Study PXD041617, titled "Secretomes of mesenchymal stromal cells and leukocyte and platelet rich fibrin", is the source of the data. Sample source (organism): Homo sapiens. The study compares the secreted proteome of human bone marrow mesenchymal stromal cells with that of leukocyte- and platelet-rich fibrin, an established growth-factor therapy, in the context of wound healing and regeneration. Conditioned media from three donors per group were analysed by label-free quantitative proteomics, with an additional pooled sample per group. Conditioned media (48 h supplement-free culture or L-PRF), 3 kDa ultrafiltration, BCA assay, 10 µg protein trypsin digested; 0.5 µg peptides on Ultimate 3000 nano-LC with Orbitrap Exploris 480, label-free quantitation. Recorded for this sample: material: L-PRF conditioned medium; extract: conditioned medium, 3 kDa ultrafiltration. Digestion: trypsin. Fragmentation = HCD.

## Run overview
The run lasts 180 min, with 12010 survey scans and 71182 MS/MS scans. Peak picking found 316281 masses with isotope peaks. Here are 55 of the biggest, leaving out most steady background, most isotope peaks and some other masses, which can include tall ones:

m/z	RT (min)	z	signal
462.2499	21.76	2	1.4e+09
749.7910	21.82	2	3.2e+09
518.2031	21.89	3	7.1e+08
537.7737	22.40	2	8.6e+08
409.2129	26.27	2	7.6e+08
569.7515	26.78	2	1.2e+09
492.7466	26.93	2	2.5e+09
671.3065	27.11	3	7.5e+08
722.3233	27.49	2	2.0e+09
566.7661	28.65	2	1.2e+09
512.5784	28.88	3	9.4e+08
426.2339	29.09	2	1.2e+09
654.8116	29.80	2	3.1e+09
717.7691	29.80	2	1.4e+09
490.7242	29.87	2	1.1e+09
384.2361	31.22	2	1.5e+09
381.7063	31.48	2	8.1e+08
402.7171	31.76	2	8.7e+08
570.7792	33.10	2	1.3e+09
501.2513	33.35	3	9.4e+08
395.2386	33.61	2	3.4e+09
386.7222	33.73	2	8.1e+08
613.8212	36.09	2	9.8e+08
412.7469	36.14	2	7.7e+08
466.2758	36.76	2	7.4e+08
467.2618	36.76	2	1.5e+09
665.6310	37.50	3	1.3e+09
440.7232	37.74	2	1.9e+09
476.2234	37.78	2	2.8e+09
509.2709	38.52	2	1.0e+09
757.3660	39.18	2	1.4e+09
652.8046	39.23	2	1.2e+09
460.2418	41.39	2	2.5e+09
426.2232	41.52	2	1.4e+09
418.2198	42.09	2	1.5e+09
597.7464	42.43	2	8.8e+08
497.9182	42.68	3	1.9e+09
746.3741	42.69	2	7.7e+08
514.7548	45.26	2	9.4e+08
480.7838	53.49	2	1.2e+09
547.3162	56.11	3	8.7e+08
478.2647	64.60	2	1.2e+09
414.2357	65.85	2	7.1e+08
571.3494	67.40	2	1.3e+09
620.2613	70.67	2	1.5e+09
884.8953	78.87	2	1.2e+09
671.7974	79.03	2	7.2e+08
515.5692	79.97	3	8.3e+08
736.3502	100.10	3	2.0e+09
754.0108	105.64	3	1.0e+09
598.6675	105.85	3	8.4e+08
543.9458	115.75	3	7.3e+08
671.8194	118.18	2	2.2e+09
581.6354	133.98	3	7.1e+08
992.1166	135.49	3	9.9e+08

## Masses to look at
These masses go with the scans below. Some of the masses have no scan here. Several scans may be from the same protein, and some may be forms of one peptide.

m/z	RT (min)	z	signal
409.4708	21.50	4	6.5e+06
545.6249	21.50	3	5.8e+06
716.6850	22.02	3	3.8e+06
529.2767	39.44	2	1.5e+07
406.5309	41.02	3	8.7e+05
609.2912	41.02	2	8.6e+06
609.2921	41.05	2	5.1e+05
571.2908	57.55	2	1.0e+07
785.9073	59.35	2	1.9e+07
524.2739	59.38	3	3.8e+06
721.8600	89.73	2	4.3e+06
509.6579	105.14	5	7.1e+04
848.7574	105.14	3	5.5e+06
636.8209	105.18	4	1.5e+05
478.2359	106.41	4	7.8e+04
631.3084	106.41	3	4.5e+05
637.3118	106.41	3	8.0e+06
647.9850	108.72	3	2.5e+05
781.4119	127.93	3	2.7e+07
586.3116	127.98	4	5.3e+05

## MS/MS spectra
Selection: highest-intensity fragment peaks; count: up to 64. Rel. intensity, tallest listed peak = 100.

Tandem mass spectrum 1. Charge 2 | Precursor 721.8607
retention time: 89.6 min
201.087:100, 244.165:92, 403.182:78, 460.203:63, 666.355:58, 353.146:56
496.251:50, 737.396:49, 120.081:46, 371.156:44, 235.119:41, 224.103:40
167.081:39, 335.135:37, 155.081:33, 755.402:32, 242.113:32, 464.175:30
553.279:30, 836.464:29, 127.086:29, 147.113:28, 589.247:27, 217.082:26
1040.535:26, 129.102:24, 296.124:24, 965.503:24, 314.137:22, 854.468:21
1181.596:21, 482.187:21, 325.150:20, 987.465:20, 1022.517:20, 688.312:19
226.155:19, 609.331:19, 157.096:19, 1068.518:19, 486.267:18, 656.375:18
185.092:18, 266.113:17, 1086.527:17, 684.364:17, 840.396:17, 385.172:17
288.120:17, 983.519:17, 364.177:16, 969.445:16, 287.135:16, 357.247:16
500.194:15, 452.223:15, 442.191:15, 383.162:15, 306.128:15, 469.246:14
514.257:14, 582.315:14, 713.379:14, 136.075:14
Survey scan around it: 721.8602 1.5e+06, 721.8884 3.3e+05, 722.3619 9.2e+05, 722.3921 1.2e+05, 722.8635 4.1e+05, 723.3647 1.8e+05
Peptide call: GAGTGGLGLAVEGPSEA
Est. probability: 0.99
Source protein: Filamin-A (FLNA, P21333)
Peak identities: 201.087 [y(2)-H2O+] | 403.182 [y(4)+] | 460.203 [y(5)+] | 666.355 [b(9)-H2O+] | 496.251 [b(7)-H2O+] | 737.396 [b(10)-H2O+] | 371.156 [EGPS internal] | 224.103 [GPS-H2O internal] | 167.081 [PS-H2O internal] | 155.081 [GP internal] | 755.402 [b(10)+] | 242.113 [GPS internal] | 553.279 [b(8)-H2O+] | 836.464 [b(11)-H2O+] | 127.086 [GP-CO internal] | 589.247 [y(6)+] | 217.082 [SE internal] | 1040.535 [b(13)+] | 965.503 [b(12)-H2O+] | 854.468 [b(11)+] | 1022.517 [b(13)-H2O+] | 688.312 [y(7)+] | 157.096 [PS-CO internal] | 486.267 [a(7)+] | 656.375 [a(9)+] | 185.092 [PS internal] | 684.364 [b(9)+] | 385.172 [y(4)-H2O+] | 288.120 [y(3)-H2O+] | 983.519 [b(12)+] | 287.135 [b(4)+] | 442.191 [y(5)-H2O+] | 383.162 [b(6)-H2O+] | 306.128 [y(3)+] | 514.257 [b(7)+]

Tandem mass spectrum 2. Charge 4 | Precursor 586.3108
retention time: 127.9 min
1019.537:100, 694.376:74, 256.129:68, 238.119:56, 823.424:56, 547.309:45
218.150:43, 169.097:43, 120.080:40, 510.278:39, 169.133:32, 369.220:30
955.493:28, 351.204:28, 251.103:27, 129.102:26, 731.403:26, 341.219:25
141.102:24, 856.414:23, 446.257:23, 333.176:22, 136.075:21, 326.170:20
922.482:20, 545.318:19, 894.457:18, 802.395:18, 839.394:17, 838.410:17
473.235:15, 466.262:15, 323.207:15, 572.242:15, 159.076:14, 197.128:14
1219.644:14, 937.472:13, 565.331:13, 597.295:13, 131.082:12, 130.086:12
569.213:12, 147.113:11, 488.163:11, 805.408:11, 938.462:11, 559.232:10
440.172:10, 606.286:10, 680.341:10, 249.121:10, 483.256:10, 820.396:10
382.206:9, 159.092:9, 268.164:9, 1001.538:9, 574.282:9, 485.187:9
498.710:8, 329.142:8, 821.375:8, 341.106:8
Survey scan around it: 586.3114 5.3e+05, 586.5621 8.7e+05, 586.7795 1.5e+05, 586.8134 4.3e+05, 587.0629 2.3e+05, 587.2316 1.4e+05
Peptide call: ASGPGLNTTGVPASLPVEFTIDAK
Est. probability: 0.99
Source protein: Filamin-A (FLNA, P21333)
Peak identities: 1019.537 [y(9)+] | 694.376 [y(6)+] | 256.129 [PAS internal] | 238.119 [PAS-H2O internal] | 823.424 [y(7)+] | 547.309 [y(5)+] | 218.150 [y(2)+] | 169.097 [PA internal] | 120.080 [F immonium] | 510.278 [y(9)++] | 169.133 [VP-CO internal] | 955.493 [b(11)+] | 129.102 [y(1)-H2O+] | 141.102 [PA-CO internal] | 856.414 [b(10)+] | 446.257 [y(4)+] | 333.176 [y(3)+] | 326.170 [PVE internal] | 922.482 [y(8)+] | 839.394 [b(10)-NH3+] | 838.410 [b(10)-H2O+] | 473.235 [PVEF internal] | 466.262 [PASLP internal] | 159.076 [b(2)+] | 197.128 [VP internal] | 1219.644 [y(11)+] | 937.472 [b(11)-H2O+] | 565.331 [PASLPV internal] | 597.295 [b(7)+] | 131.082 [a(2)+] | 130.086 [y(1)-NH3+] | 147.113 [y(1)+] | 805.408 [y(7)-H2O+] | 938.462 [b(11)-NH3+] | 680.341 [b(8)-H2O+] | 249.121 [FT internal] | 483.256 [b(6)+] | 382.206 [PGLN internal] | 268.164 [PGL internal] | 1001.538 [y(9)-H2O+] | 574.282 [PVEFT internal]

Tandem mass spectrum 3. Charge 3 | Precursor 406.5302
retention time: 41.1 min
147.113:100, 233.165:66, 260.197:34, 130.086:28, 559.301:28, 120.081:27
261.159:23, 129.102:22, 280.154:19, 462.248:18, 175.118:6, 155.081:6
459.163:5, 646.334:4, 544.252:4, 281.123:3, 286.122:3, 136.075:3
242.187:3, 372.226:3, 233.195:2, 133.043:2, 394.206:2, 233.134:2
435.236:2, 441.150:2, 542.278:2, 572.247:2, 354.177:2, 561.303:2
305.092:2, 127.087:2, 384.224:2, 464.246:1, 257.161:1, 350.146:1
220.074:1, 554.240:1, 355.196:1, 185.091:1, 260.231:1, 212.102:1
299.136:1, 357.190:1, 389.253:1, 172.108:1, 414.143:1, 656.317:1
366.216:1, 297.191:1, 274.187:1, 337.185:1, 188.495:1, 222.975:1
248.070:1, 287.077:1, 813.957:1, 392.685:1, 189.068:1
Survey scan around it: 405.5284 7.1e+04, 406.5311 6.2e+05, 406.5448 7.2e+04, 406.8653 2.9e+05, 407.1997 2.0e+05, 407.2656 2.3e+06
Peptide call: C[+57.0215]SGPGLSPGMVR
Est. probability: 0.99
Source protein: Filamin-A (FLNA, P21333)
Peak identities: 559.301 [y(5)+] | 280.154 [y(5)++] | 462.248 [y(4)+] | 175.118 [y(1)+] | 459.163 [b(5)+] | 646.334 [y(6)+] | 544.252 [a(6)+] | 286.122 [PGM internal] | 133.043 [a(1)+] | 441.150 [b(5)-H2O+] | 542.278 [y(5)-NH3+] | 572.247 [b(6)+] | 305.092 [b(3)+] | 257.161 [y(2)-NH3+] | 220.074 [a(2)+] | 554.240 [b(6)-H2O+] | 355.196 [PGLS internal] | 212.102 [GPG internal] | 299.136 [SGPG internal] | 274.187 [y(2)+] | 248.070 [b(2)+] | 287.077 [b(3)-H2O+]

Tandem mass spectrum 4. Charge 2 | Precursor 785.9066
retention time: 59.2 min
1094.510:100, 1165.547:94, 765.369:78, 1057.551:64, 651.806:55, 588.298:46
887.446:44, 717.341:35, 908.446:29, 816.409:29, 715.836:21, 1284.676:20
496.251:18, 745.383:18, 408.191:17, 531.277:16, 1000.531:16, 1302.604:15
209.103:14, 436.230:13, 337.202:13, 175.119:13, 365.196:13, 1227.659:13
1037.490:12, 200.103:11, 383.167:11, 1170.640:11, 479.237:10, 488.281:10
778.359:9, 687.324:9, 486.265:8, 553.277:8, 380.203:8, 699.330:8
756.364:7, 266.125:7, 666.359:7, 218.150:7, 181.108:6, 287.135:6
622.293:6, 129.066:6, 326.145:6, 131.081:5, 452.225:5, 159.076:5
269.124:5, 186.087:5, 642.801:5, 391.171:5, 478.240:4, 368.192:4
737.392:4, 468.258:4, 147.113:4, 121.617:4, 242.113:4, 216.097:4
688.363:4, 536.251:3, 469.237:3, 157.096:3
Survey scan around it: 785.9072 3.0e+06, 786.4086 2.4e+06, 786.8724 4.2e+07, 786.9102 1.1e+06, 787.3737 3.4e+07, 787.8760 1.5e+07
Relative to scan 1, the neutral mass is about 128.09 Da heavier. The peaks in common include that scan's b(4)+. Shifted by that mass: scan 1's y(4)+ to 531.277 (y(5)+ here), y(5)+ to 588.298 (y(6)+ here), y(6)+ to 717.341 (y(7)+ here), y(7)+ to 816.409 (y(8)+ here).
Peptide call: GAGTGGLGLAVEGPSEAK
Est. probability: 0.99
Source protein: Filamin-A (FLNA, P21333)
Peak identities: 1057.551 [y(11)+] | 588.298 [y(6)+] | 887.446 [y(9)+] | 717.341 [y(7)+] | 816.409 [y(8)+] | 1284.676 [y(14)+] | 496.251 [b(7)-H2O+] | 531.277 [y(5)+] | 1000.531 [y(10)+] | 1227.659 [y(13)+] | 383.167 [b(6)-H2O+] | 1170.640 [y(12)+] | 553.277 [b(8)-H2O+] | 699.330 [y(7)-H2O+] | 666.359 [b(9)-H2O+] | 218.150 [y(2)+] | 287.135 [b(4)+] | 129.066 [b(2)+] | 326.145 [b(5)-H2O+] | 269.124 [b(4)-H2O+] | 186.087 [b(3)+] | 737.392 [b(10)-H2O+] | 147.113 [y(1)+] | 242.113 [GPS internal] | 216.097 [GTG internal]

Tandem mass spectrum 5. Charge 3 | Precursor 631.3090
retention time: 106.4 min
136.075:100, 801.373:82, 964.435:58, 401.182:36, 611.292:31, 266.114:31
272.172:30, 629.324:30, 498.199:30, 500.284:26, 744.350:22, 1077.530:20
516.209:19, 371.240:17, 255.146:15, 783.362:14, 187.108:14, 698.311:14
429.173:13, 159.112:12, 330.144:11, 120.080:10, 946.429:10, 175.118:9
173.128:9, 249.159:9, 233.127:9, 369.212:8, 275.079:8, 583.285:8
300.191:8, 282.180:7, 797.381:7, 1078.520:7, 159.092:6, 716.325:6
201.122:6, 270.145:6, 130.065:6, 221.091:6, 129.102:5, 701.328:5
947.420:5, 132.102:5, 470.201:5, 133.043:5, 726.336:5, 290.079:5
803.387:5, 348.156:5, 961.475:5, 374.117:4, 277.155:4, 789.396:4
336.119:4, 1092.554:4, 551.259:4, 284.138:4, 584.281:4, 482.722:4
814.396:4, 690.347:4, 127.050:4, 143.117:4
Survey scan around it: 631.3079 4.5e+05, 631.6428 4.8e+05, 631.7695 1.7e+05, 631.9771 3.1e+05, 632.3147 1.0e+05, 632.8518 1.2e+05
Peptide call: [-18.0106]-EGPYSISVLYGDEEVPR
Est. probability: 0.70
Runners-up: none of these [0.30]
Source protein: Filamin-A (FLNA, P21333), if the peptide is right
Peak identities: 136.075 [Y immonium] | 801.373 [y(7)+] | 964.435 [y(8)+] | 401.182 [a(4)+] | 266.114 [b(3)+] | 272.172 [y(2)+] | 629.324 [y(5)+] | 498.199 [b(5)-H2O+] | 500.284 [y(4)+] | 744.350 [y(6)+] | 1077.530 [y(9)+] | 516.209 [b(5)+] | 371.240 [y(3)+] | 255.146 [y(2)-NH3+] | 783.362 [y(7)-H2O+] | 187.108 [SV internal] | 698.311 [b(7)-H2O+] | 429.173 [b(4)+] | 159.112 [SV-CO internal] | 330.144 [PYS-H2O internal] | 946.429 [y(8)-H2O+] | 175.118 [y(1)+] | 173.128 [SI-CO internal] | 249.159 [LY-CO internal] | 300.191 [ISV internal] | 282.180 [ISV-H2O internal] | 797.381 [b(8)-H2O+] | 716.325 [b(7)+] | 201.122 [SI internal] | 221.091 [YG internal] | 726.336 [y(6)-H2O+] | 348.156 [PYS internal] | 374.117 [DEE internal] | 277.155 [LY internal] | 336.119 [YGD internal] | 482.722 [y(8)++]

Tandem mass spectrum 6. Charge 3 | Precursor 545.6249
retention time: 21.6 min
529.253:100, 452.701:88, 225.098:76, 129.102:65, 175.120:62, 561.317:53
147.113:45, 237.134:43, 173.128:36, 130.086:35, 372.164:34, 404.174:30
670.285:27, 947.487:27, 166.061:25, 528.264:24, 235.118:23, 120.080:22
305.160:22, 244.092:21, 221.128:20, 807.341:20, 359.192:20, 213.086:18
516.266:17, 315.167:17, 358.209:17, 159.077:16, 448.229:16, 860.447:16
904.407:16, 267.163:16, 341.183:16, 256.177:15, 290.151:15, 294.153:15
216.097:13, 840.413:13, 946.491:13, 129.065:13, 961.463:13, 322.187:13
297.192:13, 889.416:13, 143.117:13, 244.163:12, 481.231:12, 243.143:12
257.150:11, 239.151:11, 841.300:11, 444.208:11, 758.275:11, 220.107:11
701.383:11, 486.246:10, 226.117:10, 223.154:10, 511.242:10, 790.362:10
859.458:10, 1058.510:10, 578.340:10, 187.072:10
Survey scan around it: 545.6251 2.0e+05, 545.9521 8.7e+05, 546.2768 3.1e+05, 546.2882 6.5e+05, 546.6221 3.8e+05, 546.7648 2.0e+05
Peptide call: VHGPGIQSGTTNKPNK
Est. probability: 0.99
Source protein: Filamin-A (FLNA, P21333)
Peak identities: 129.102 [y(1)-H2O+] | 561.317 [b(6)+] | 147.113 [y(1)+] | 237.134 [b(2)+] | 130.086 [y(1)-NH3+] | 358.209 [y(3)+] | 448.229 [b(5)+] | 341.183 [y(3)-NH3+] | 294.153 [b(3)+] | 946.491 [y(9)+] | 243.143 [y(2)-H2O+] | 701.383 [y(6)+] | 859.458 [y(8)+]

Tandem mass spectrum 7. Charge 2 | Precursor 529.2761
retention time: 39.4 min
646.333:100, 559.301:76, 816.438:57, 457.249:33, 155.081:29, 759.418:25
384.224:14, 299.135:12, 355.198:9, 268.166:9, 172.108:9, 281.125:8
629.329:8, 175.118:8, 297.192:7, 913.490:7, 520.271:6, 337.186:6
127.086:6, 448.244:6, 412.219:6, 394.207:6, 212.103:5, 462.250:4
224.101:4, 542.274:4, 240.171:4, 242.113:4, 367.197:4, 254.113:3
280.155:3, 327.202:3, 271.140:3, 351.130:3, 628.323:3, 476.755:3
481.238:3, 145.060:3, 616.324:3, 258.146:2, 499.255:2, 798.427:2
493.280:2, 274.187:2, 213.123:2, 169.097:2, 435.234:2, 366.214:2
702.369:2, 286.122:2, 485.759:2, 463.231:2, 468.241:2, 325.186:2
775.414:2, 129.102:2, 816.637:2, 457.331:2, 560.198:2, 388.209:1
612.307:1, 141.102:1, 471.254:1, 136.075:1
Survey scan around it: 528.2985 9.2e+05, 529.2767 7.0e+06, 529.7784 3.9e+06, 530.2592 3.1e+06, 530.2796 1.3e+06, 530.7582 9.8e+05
Against scan 3, this peptide measures about 160.03 Da lighter. Recurring here: that scan's y(1)+, y(2)+, y(4)+, y(5)+, y(5)++ and y(6)+. Shifted by that mass: scan 3's b(3)+ to 145.060 (b(2)+ here), b(5)+ to 299.135 (b(4)+ here), b(6)+ to 412.219 (b(5)+ here).
Peptide call: SGPGLSPGMVR
Est. probability: 0.99
Source protein: Filamin-A (FLNA, P21333)
Peak identities: 646.333 [y(6)+] | 559.301 [y(5)+] | 816.438 [y(8)+] | 457.249 [y(9)++] | 155.081 [GP internal] | 759.418 [y(7)+] | 384.224 [a(5)+] | 299.135 [b(4)+] | 355.198 [PGLS internal] | 268.166 [PGL internal] | 281.125 [b(4)-H2O+] | 175.118 [y(1)+] | 913.490 [y(9)+] | 520.271 [precursor-H2O++] | 127.086 [GP-CO internal] | 448.244 [y(9)-H2O++] | 412.219 [b(5)+] | 394.207 [b(5)-H2O+] | 212.103 [GPG internal] | 462.250 [y(4)+] | 224.101 [b(3)-H2O+] | 542.274 [y(5)-NH3+] | 242.113 [b(3)+] | 280.155 [y(5)++] | 271.140 [a(4)+] | 628.323 [y(6)-H2O+] | 476.755 [y(10)-H2O++] | 481.238 [b(6)-H2O+] | 145.060 [b(2)+] | 258.146 [GLS internal] | 499.255 [b(6)+] | 798.427 [y(8)-H2O+] | 274.187 [y(2)+] | 286.122 [PGM internal] | 485.759 [y(10)++] | 325.186 [GPGL internal] | 471.254 [a(6)+]

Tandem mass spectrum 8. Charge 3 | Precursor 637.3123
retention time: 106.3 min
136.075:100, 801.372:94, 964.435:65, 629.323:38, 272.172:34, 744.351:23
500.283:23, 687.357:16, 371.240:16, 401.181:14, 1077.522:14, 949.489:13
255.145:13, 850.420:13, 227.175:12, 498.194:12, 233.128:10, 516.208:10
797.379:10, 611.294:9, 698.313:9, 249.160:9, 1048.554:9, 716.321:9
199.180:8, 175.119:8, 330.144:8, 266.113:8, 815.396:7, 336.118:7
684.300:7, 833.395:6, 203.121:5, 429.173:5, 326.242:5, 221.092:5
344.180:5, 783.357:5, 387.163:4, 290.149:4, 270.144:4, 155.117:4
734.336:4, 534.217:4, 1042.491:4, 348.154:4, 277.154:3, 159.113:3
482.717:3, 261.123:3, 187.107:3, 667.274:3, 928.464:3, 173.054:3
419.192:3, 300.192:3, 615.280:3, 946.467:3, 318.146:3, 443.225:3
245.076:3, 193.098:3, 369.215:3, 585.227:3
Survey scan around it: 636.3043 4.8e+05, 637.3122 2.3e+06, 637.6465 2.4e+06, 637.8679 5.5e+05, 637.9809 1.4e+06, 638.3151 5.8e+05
Peptide call: EGPYSISVLYGDEEVPR
Est. probability: 0.99
Source protein: Filamin-A (FLNA, P21333)
Peak identities: 136.075 [Y immonium] | 801.372 [y(7)+] | 964.435 [y(8)+] | 629.323 [y(5)+] | 272.172 [y(2)+] | 744.351 [y(6)+] | 500.283 [y(4)+] | 371.240 [y(3)+] | 1077.522 [y(9)+] | 255.145 [y(2)-NH3+] | 233.128 [PY-CO internal] | 516.208 [b(5)-H2O+] | 249.160 [LY-CO internal] | 716.321 [b(7)-H2O+] | 175.119 [y(1)+] | 330.144 [PYS-H2O internal] | 266.113 [b(3)-H2O+] | 815.396 [b(8)-H2O+] | 336.118 [YGD internal] | 833.395 [b(8)+] | 429.173 [b(4)-H2O+] | 221.092 [YG internal] | 783.357 [y(7)-H2O+] | 734.336 [b(7)+] | 534.217 [b(5)+] | 348.154 [PYS internal] | 277.154 [LY internal] | 159.113 [SV-CO internal] | 482.717 [y(8)++] | 261.123 [PY internal] | 187.107 [SV internal] | 928.464 [b(9)-H2O+] | 173.054 [GD internal] | 300.192 [ISV internal] | 318.146 [GPY internal] | 245.076 [DE internal] | 193.098 [YG-CO internal]
Apparently also in the isolation window: LLVVYPWTQR, 2+, precursor 637.87. Ions: 227.175 [b(2)+] | 326.242 [b(3)+] | 687.357 [y(5)+] | 850.420 [y(6)+] | 949.489 [y(7)+] | 1048.554 [y(8)+]

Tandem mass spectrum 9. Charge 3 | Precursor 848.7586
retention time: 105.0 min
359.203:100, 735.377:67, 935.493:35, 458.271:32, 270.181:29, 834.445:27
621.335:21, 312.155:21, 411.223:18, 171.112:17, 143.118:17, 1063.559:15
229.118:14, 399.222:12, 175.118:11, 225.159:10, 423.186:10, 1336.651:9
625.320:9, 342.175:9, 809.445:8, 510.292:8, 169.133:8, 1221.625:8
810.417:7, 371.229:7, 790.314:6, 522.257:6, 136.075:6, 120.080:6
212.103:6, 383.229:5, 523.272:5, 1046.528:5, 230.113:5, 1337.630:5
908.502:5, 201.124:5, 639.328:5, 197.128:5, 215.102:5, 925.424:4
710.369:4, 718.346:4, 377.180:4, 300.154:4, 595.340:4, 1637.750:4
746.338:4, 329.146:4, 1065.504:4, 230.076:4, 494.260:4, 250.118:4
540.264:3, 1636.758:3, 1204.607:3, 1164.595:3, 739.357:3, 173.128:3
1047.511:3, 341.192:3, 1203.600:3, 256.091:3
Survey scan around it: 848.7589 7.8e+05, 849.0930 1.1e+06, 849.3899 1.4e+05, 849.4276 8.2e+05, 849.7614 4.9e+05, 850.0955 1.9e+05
Peptide call: GLVEPVDVVDNADGTQTVNYVPSR
Est. probability: 0.99
Source protein: Filamin-A (FLNA, P21333)
Peak identities: 359.203 [y(3)+] | 735.377 [y(6)+] | 935.493 [y(8)+] | 458.271 [y(4)+] | 270.181 [b(3)+] | 834.445 [y(7)+] | 621.335 [y(5)+] | 312.155 [PVD internal] | 411.223 [PVDV internal] | 171.112 [b(2)+] | 143.118 [a(2)+] | 1063.559 [y(9)+] | 229.118 [VE internal] | 399.222 [b(4)+] | 175.118 [y(1)+] | 1336.651 [y(12)+] | 625.320 [PVDVVD internal] | 342.175 [y(3)-NH3+] | 809.445 [b(8)+] | 510.292 [PVDVV internal] | 169.133 [PV-CO internal] | 1221.625 [y(11)+] | 371.229 [a(4)+] | 136.075 [Y immonium] | 212.103 [TQ-H2O internal] | 523.272 [y(9)-H2O++] | 1046.528 [y(9)-NH3+] | 230.113 [TQ internal] | 908.502 [b(9)+] | 201.124 [TV internal] | 197.128 [PV internal] | 215.102 [VD internal] | 710.369 [b(7)+] | 718.346 [y(6)-NH3+] | 377.180 [VNY internal] | 595.340 [b(6)+] | 1637.750 [y(15)+ iso1] | 329.146 [VDN internal] | 230.076 [DN internal] | 1636.758 [y(15)+] | 1204.607 [y(11)-NH3+] | 1164.595 [y(10)+] | 173.128 [TV-CO internal] | 341.192 [y(3)-H2O+] | 1203.600 [y(11)-H2O+]

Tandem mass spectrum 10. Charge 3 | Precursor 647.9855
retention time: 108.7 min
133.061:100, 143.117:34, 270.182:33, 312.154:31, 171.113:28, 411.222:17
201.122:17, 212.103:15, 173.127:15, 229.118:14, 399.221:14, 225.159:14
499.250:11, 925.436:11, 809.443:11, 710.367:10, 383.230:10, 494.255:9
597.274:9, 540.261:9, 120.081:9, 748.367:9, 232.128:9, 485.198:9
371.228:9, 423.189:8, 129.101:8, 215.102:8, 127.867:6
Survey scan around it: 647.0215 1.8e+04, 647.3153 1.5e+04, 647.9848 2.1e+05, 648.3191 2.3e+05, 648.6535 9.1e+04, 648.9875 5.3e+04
Compared with scan 9, the neutral mass is about 602.32 Da lighter. Shared peaks include that scan's b(2)+, b(3)+, b(4)+, b(7)+ and b(8)+. Moved by the same mass: that scan's y(6)+ to 133.061 (y(1)+ here), y(7)+ to 232.128 (y(2)+ here).
Peptide call: GLVEPVDVVDNADGTQTVN
Est. probability: 0.90
Source protein: Filamin-A (FLNA, P21333)
Peak identities: 133.061 [y(1)+] | 143.117 [a(2)+] | 270.182 [b(3)+] | 312.154 [PVD internal] | 171.113 [b(2)+] | 411.222 [PVDV internal] | 201.122 [TV internal] | 173.127 [TV-CO internal] | 229.118 [VE internal] | 399.221 [b(4)+] | 809.443 [b(8)+] | 710.367 [b(7)+] | 232.128 [y(2)+] | 371.228 [a(4)+] | 215.102 [y(2)-NH3+]

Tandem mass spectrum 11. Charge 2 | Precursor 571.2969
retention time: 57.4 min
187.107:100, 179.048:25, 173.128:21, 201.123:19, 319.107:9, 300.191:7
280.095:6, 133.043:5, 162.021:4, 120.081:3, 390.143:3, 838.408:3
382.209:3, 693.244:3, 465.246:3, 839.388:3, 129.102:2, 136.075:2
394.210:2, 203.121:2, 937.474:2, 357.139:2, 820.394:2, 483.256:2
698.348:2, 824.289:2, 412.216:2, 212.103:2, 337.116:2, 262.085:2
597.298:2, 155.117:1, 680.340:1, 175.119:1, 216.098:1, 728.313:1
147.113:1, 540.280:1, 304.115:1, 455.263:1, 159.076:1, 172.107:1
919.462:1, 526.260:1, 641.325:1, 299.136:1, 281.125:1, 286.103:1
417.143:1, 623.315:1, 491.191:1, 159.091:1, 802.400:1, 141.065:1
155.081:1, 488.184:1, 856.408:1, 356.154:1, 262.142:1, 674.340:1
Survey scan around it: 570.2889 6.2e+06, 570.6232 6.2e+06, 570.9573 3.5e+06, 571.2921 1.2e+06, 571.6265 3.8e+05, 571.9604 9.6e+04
Relative to scan 2, the neutral mass is about 1200.63 Da lighter. Recurring here: scan 2's b(2)+, b(6)+, b(7)+ and b(10)+.
Peptide call: ASGPGLNTTGVPA
Est. probability: 0.99
Source protein: Filamin-A (FLNA, P21333)
Peak identities: 187.107 [y(2)+] | 838.408 [b(10)-H2O+] | 382.209 [PGLN internal] | 465.246 [b(6)-H2O+] | 839.388 [b(10)-NH3+] | 937.474 [b(11)-H2O+] | 483.256 [b(6)+] | 698.348 [b(8)+] | 212.103 [GPG internal] | 597.298 [b(7)+] | 680.340 [b(8)-H2O+] | 216.098 [b(3)+] | 455.263 [a(6)+] | 159.076 [b(2)+] | 641.325 [y(7)-H2O+] | 299.136 [SGPG internal] | 141.065 [b(2)-H2O+] | 155.081 [GP internal] | 856.408 [b(10)+]

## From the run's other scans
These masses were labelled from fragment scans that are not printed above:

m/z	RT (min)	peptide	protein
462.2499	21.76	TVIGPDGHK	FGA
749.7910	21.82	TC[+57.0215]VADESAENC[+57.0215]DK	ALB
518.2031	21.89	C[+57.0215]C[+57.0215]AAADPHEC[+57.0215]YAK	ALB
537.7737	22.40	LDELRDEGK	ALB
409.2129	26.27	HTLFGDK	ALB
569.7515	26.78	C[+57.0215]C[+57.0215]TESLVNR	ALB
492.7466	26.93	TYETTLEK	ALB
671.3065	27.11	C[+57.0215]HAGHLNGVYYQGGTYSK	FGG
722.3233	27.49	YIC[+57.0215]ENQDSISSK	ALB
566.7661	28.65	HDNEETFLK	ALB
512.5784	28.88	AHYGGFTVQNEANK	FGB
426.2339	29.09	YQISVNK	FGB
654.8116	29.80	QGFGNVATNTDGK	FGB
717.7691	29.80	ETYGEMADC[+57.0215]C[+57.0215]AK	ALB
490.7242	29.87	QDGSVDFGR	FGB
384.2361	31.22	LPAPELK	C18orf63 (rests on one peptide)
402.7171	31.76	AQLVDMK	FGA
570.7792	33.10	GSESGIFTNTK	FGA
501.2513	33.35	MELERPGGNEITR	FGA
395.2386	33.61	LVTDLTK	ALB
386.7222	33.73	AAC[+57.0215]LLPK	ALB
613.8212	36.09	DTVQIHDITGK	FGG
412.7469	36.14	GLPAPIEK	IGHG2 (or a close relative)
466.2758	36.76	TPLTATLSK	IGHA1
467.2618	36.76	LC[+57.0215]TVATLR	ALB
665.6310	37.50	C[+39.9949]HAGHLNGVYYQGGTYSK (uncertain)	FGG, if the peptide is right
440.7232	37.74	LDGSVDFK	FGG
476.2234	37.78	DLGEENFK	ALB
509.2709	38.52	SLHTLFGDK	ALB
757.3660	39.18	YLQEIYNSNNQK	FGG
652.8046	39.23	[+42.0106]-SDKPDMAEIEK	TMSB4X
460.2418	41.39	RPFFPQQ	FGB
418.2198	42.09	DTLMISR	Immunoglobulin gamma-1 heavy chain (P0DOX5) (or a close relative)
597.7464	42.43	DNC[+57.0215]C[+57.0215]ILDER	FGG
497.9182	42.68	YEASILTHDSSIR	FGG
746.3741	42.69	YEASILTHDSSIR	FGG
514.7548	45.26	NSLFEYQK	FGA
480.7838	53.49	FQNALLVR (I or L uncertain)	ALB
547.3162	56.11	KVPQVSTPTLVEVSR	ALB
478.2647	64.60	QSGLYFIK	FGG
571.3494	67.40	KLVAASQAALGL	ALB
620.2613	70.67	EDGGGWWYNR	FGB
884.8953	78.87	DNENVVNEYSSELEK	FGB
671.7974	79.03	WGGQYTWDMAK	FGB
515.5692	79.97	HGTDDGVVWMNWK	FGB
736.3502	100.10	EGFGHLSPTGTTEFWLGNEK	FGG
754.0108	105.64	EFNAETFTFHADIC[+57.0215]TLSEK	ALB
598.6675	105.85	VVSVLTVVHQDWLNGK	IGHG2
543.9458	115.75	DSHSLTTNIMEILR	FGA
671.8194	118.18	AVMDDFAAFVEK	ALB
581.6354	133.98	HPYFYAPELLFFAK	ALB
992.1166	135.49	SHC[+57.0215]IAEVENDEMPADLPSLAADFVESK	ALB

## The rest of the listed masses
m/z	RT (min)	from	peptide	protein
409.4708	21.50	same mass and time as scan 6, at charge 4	VHGPGIQSGTTNKPNK	FLNA
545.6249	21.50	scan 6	VHGPGIQSGTTNKPNK	FLNA
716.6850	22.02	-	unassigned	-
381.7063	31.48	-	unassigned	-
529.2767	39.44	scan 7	SGPGLSPGMVR	FLNA
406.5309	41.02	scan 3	C[+57.0215]SGPGLSPGMVR	FLNA
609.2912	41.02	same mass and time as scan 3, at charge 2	C[+57.0215]SGPGLSPGMVR	FLNA
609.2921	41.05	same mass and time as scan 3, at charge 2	C[+57.0215]SGPGLSPGMVR	FLNA
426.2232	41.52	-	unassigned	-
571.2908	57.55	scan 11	ASGPGLNTTGVPA	FLNA
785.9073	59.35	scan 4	GAGTGGLGLAVEGPSEAK	FLNA
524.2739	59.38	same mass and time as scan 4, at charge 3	GAGTGGLGLAVEGPSEAK	FLNA
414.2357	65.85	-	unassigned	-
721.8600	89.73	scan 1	GAGTGGLGLAVEGPSEA	FLNA
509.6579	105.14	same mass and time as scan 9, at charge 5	GLVEPVDVVDNADGTQTVNYVPSR	FLNA
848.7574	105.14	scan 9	GLVEPVDVVDNADGTQTVNYVPSR	FLNA
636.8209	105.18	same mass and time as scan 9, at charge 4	GLVEPVDVVDNADGTQTVNYVPSR	FLNA
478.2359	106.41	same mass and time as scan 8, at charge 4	EGPYSISVLYGDEEVPR	FLNA
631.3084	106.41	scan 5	[-18.0106]-EGPYSISVLYGDEEVPR (uncertain)	FLNA, if the peptide is right
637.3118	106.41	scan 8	EGPYSISVLYGDEEVPR	FLNA
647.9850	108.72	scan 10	GLVEPVDVVDNADGTQTVN	FLNA
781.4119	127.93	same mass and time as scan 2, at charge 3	ASGPGLNTTGVPASLPVEFTIDAK	FLNA
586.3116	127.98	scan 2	ASGPGLNTTGVPASLPVEFTIDAK	FLNA

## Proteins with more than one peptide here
- Scans 1, 2, 3, 4, 6, 7, 8, 9, 10 and 11: 10 peptides of Filamin-A (FLNA, P21333). These scans cover residues 1360-1375, 1382-1399, 1453-1464, 1492-1532 and 1550-1573 of its 2647 residues. Scan 5 may belong here too.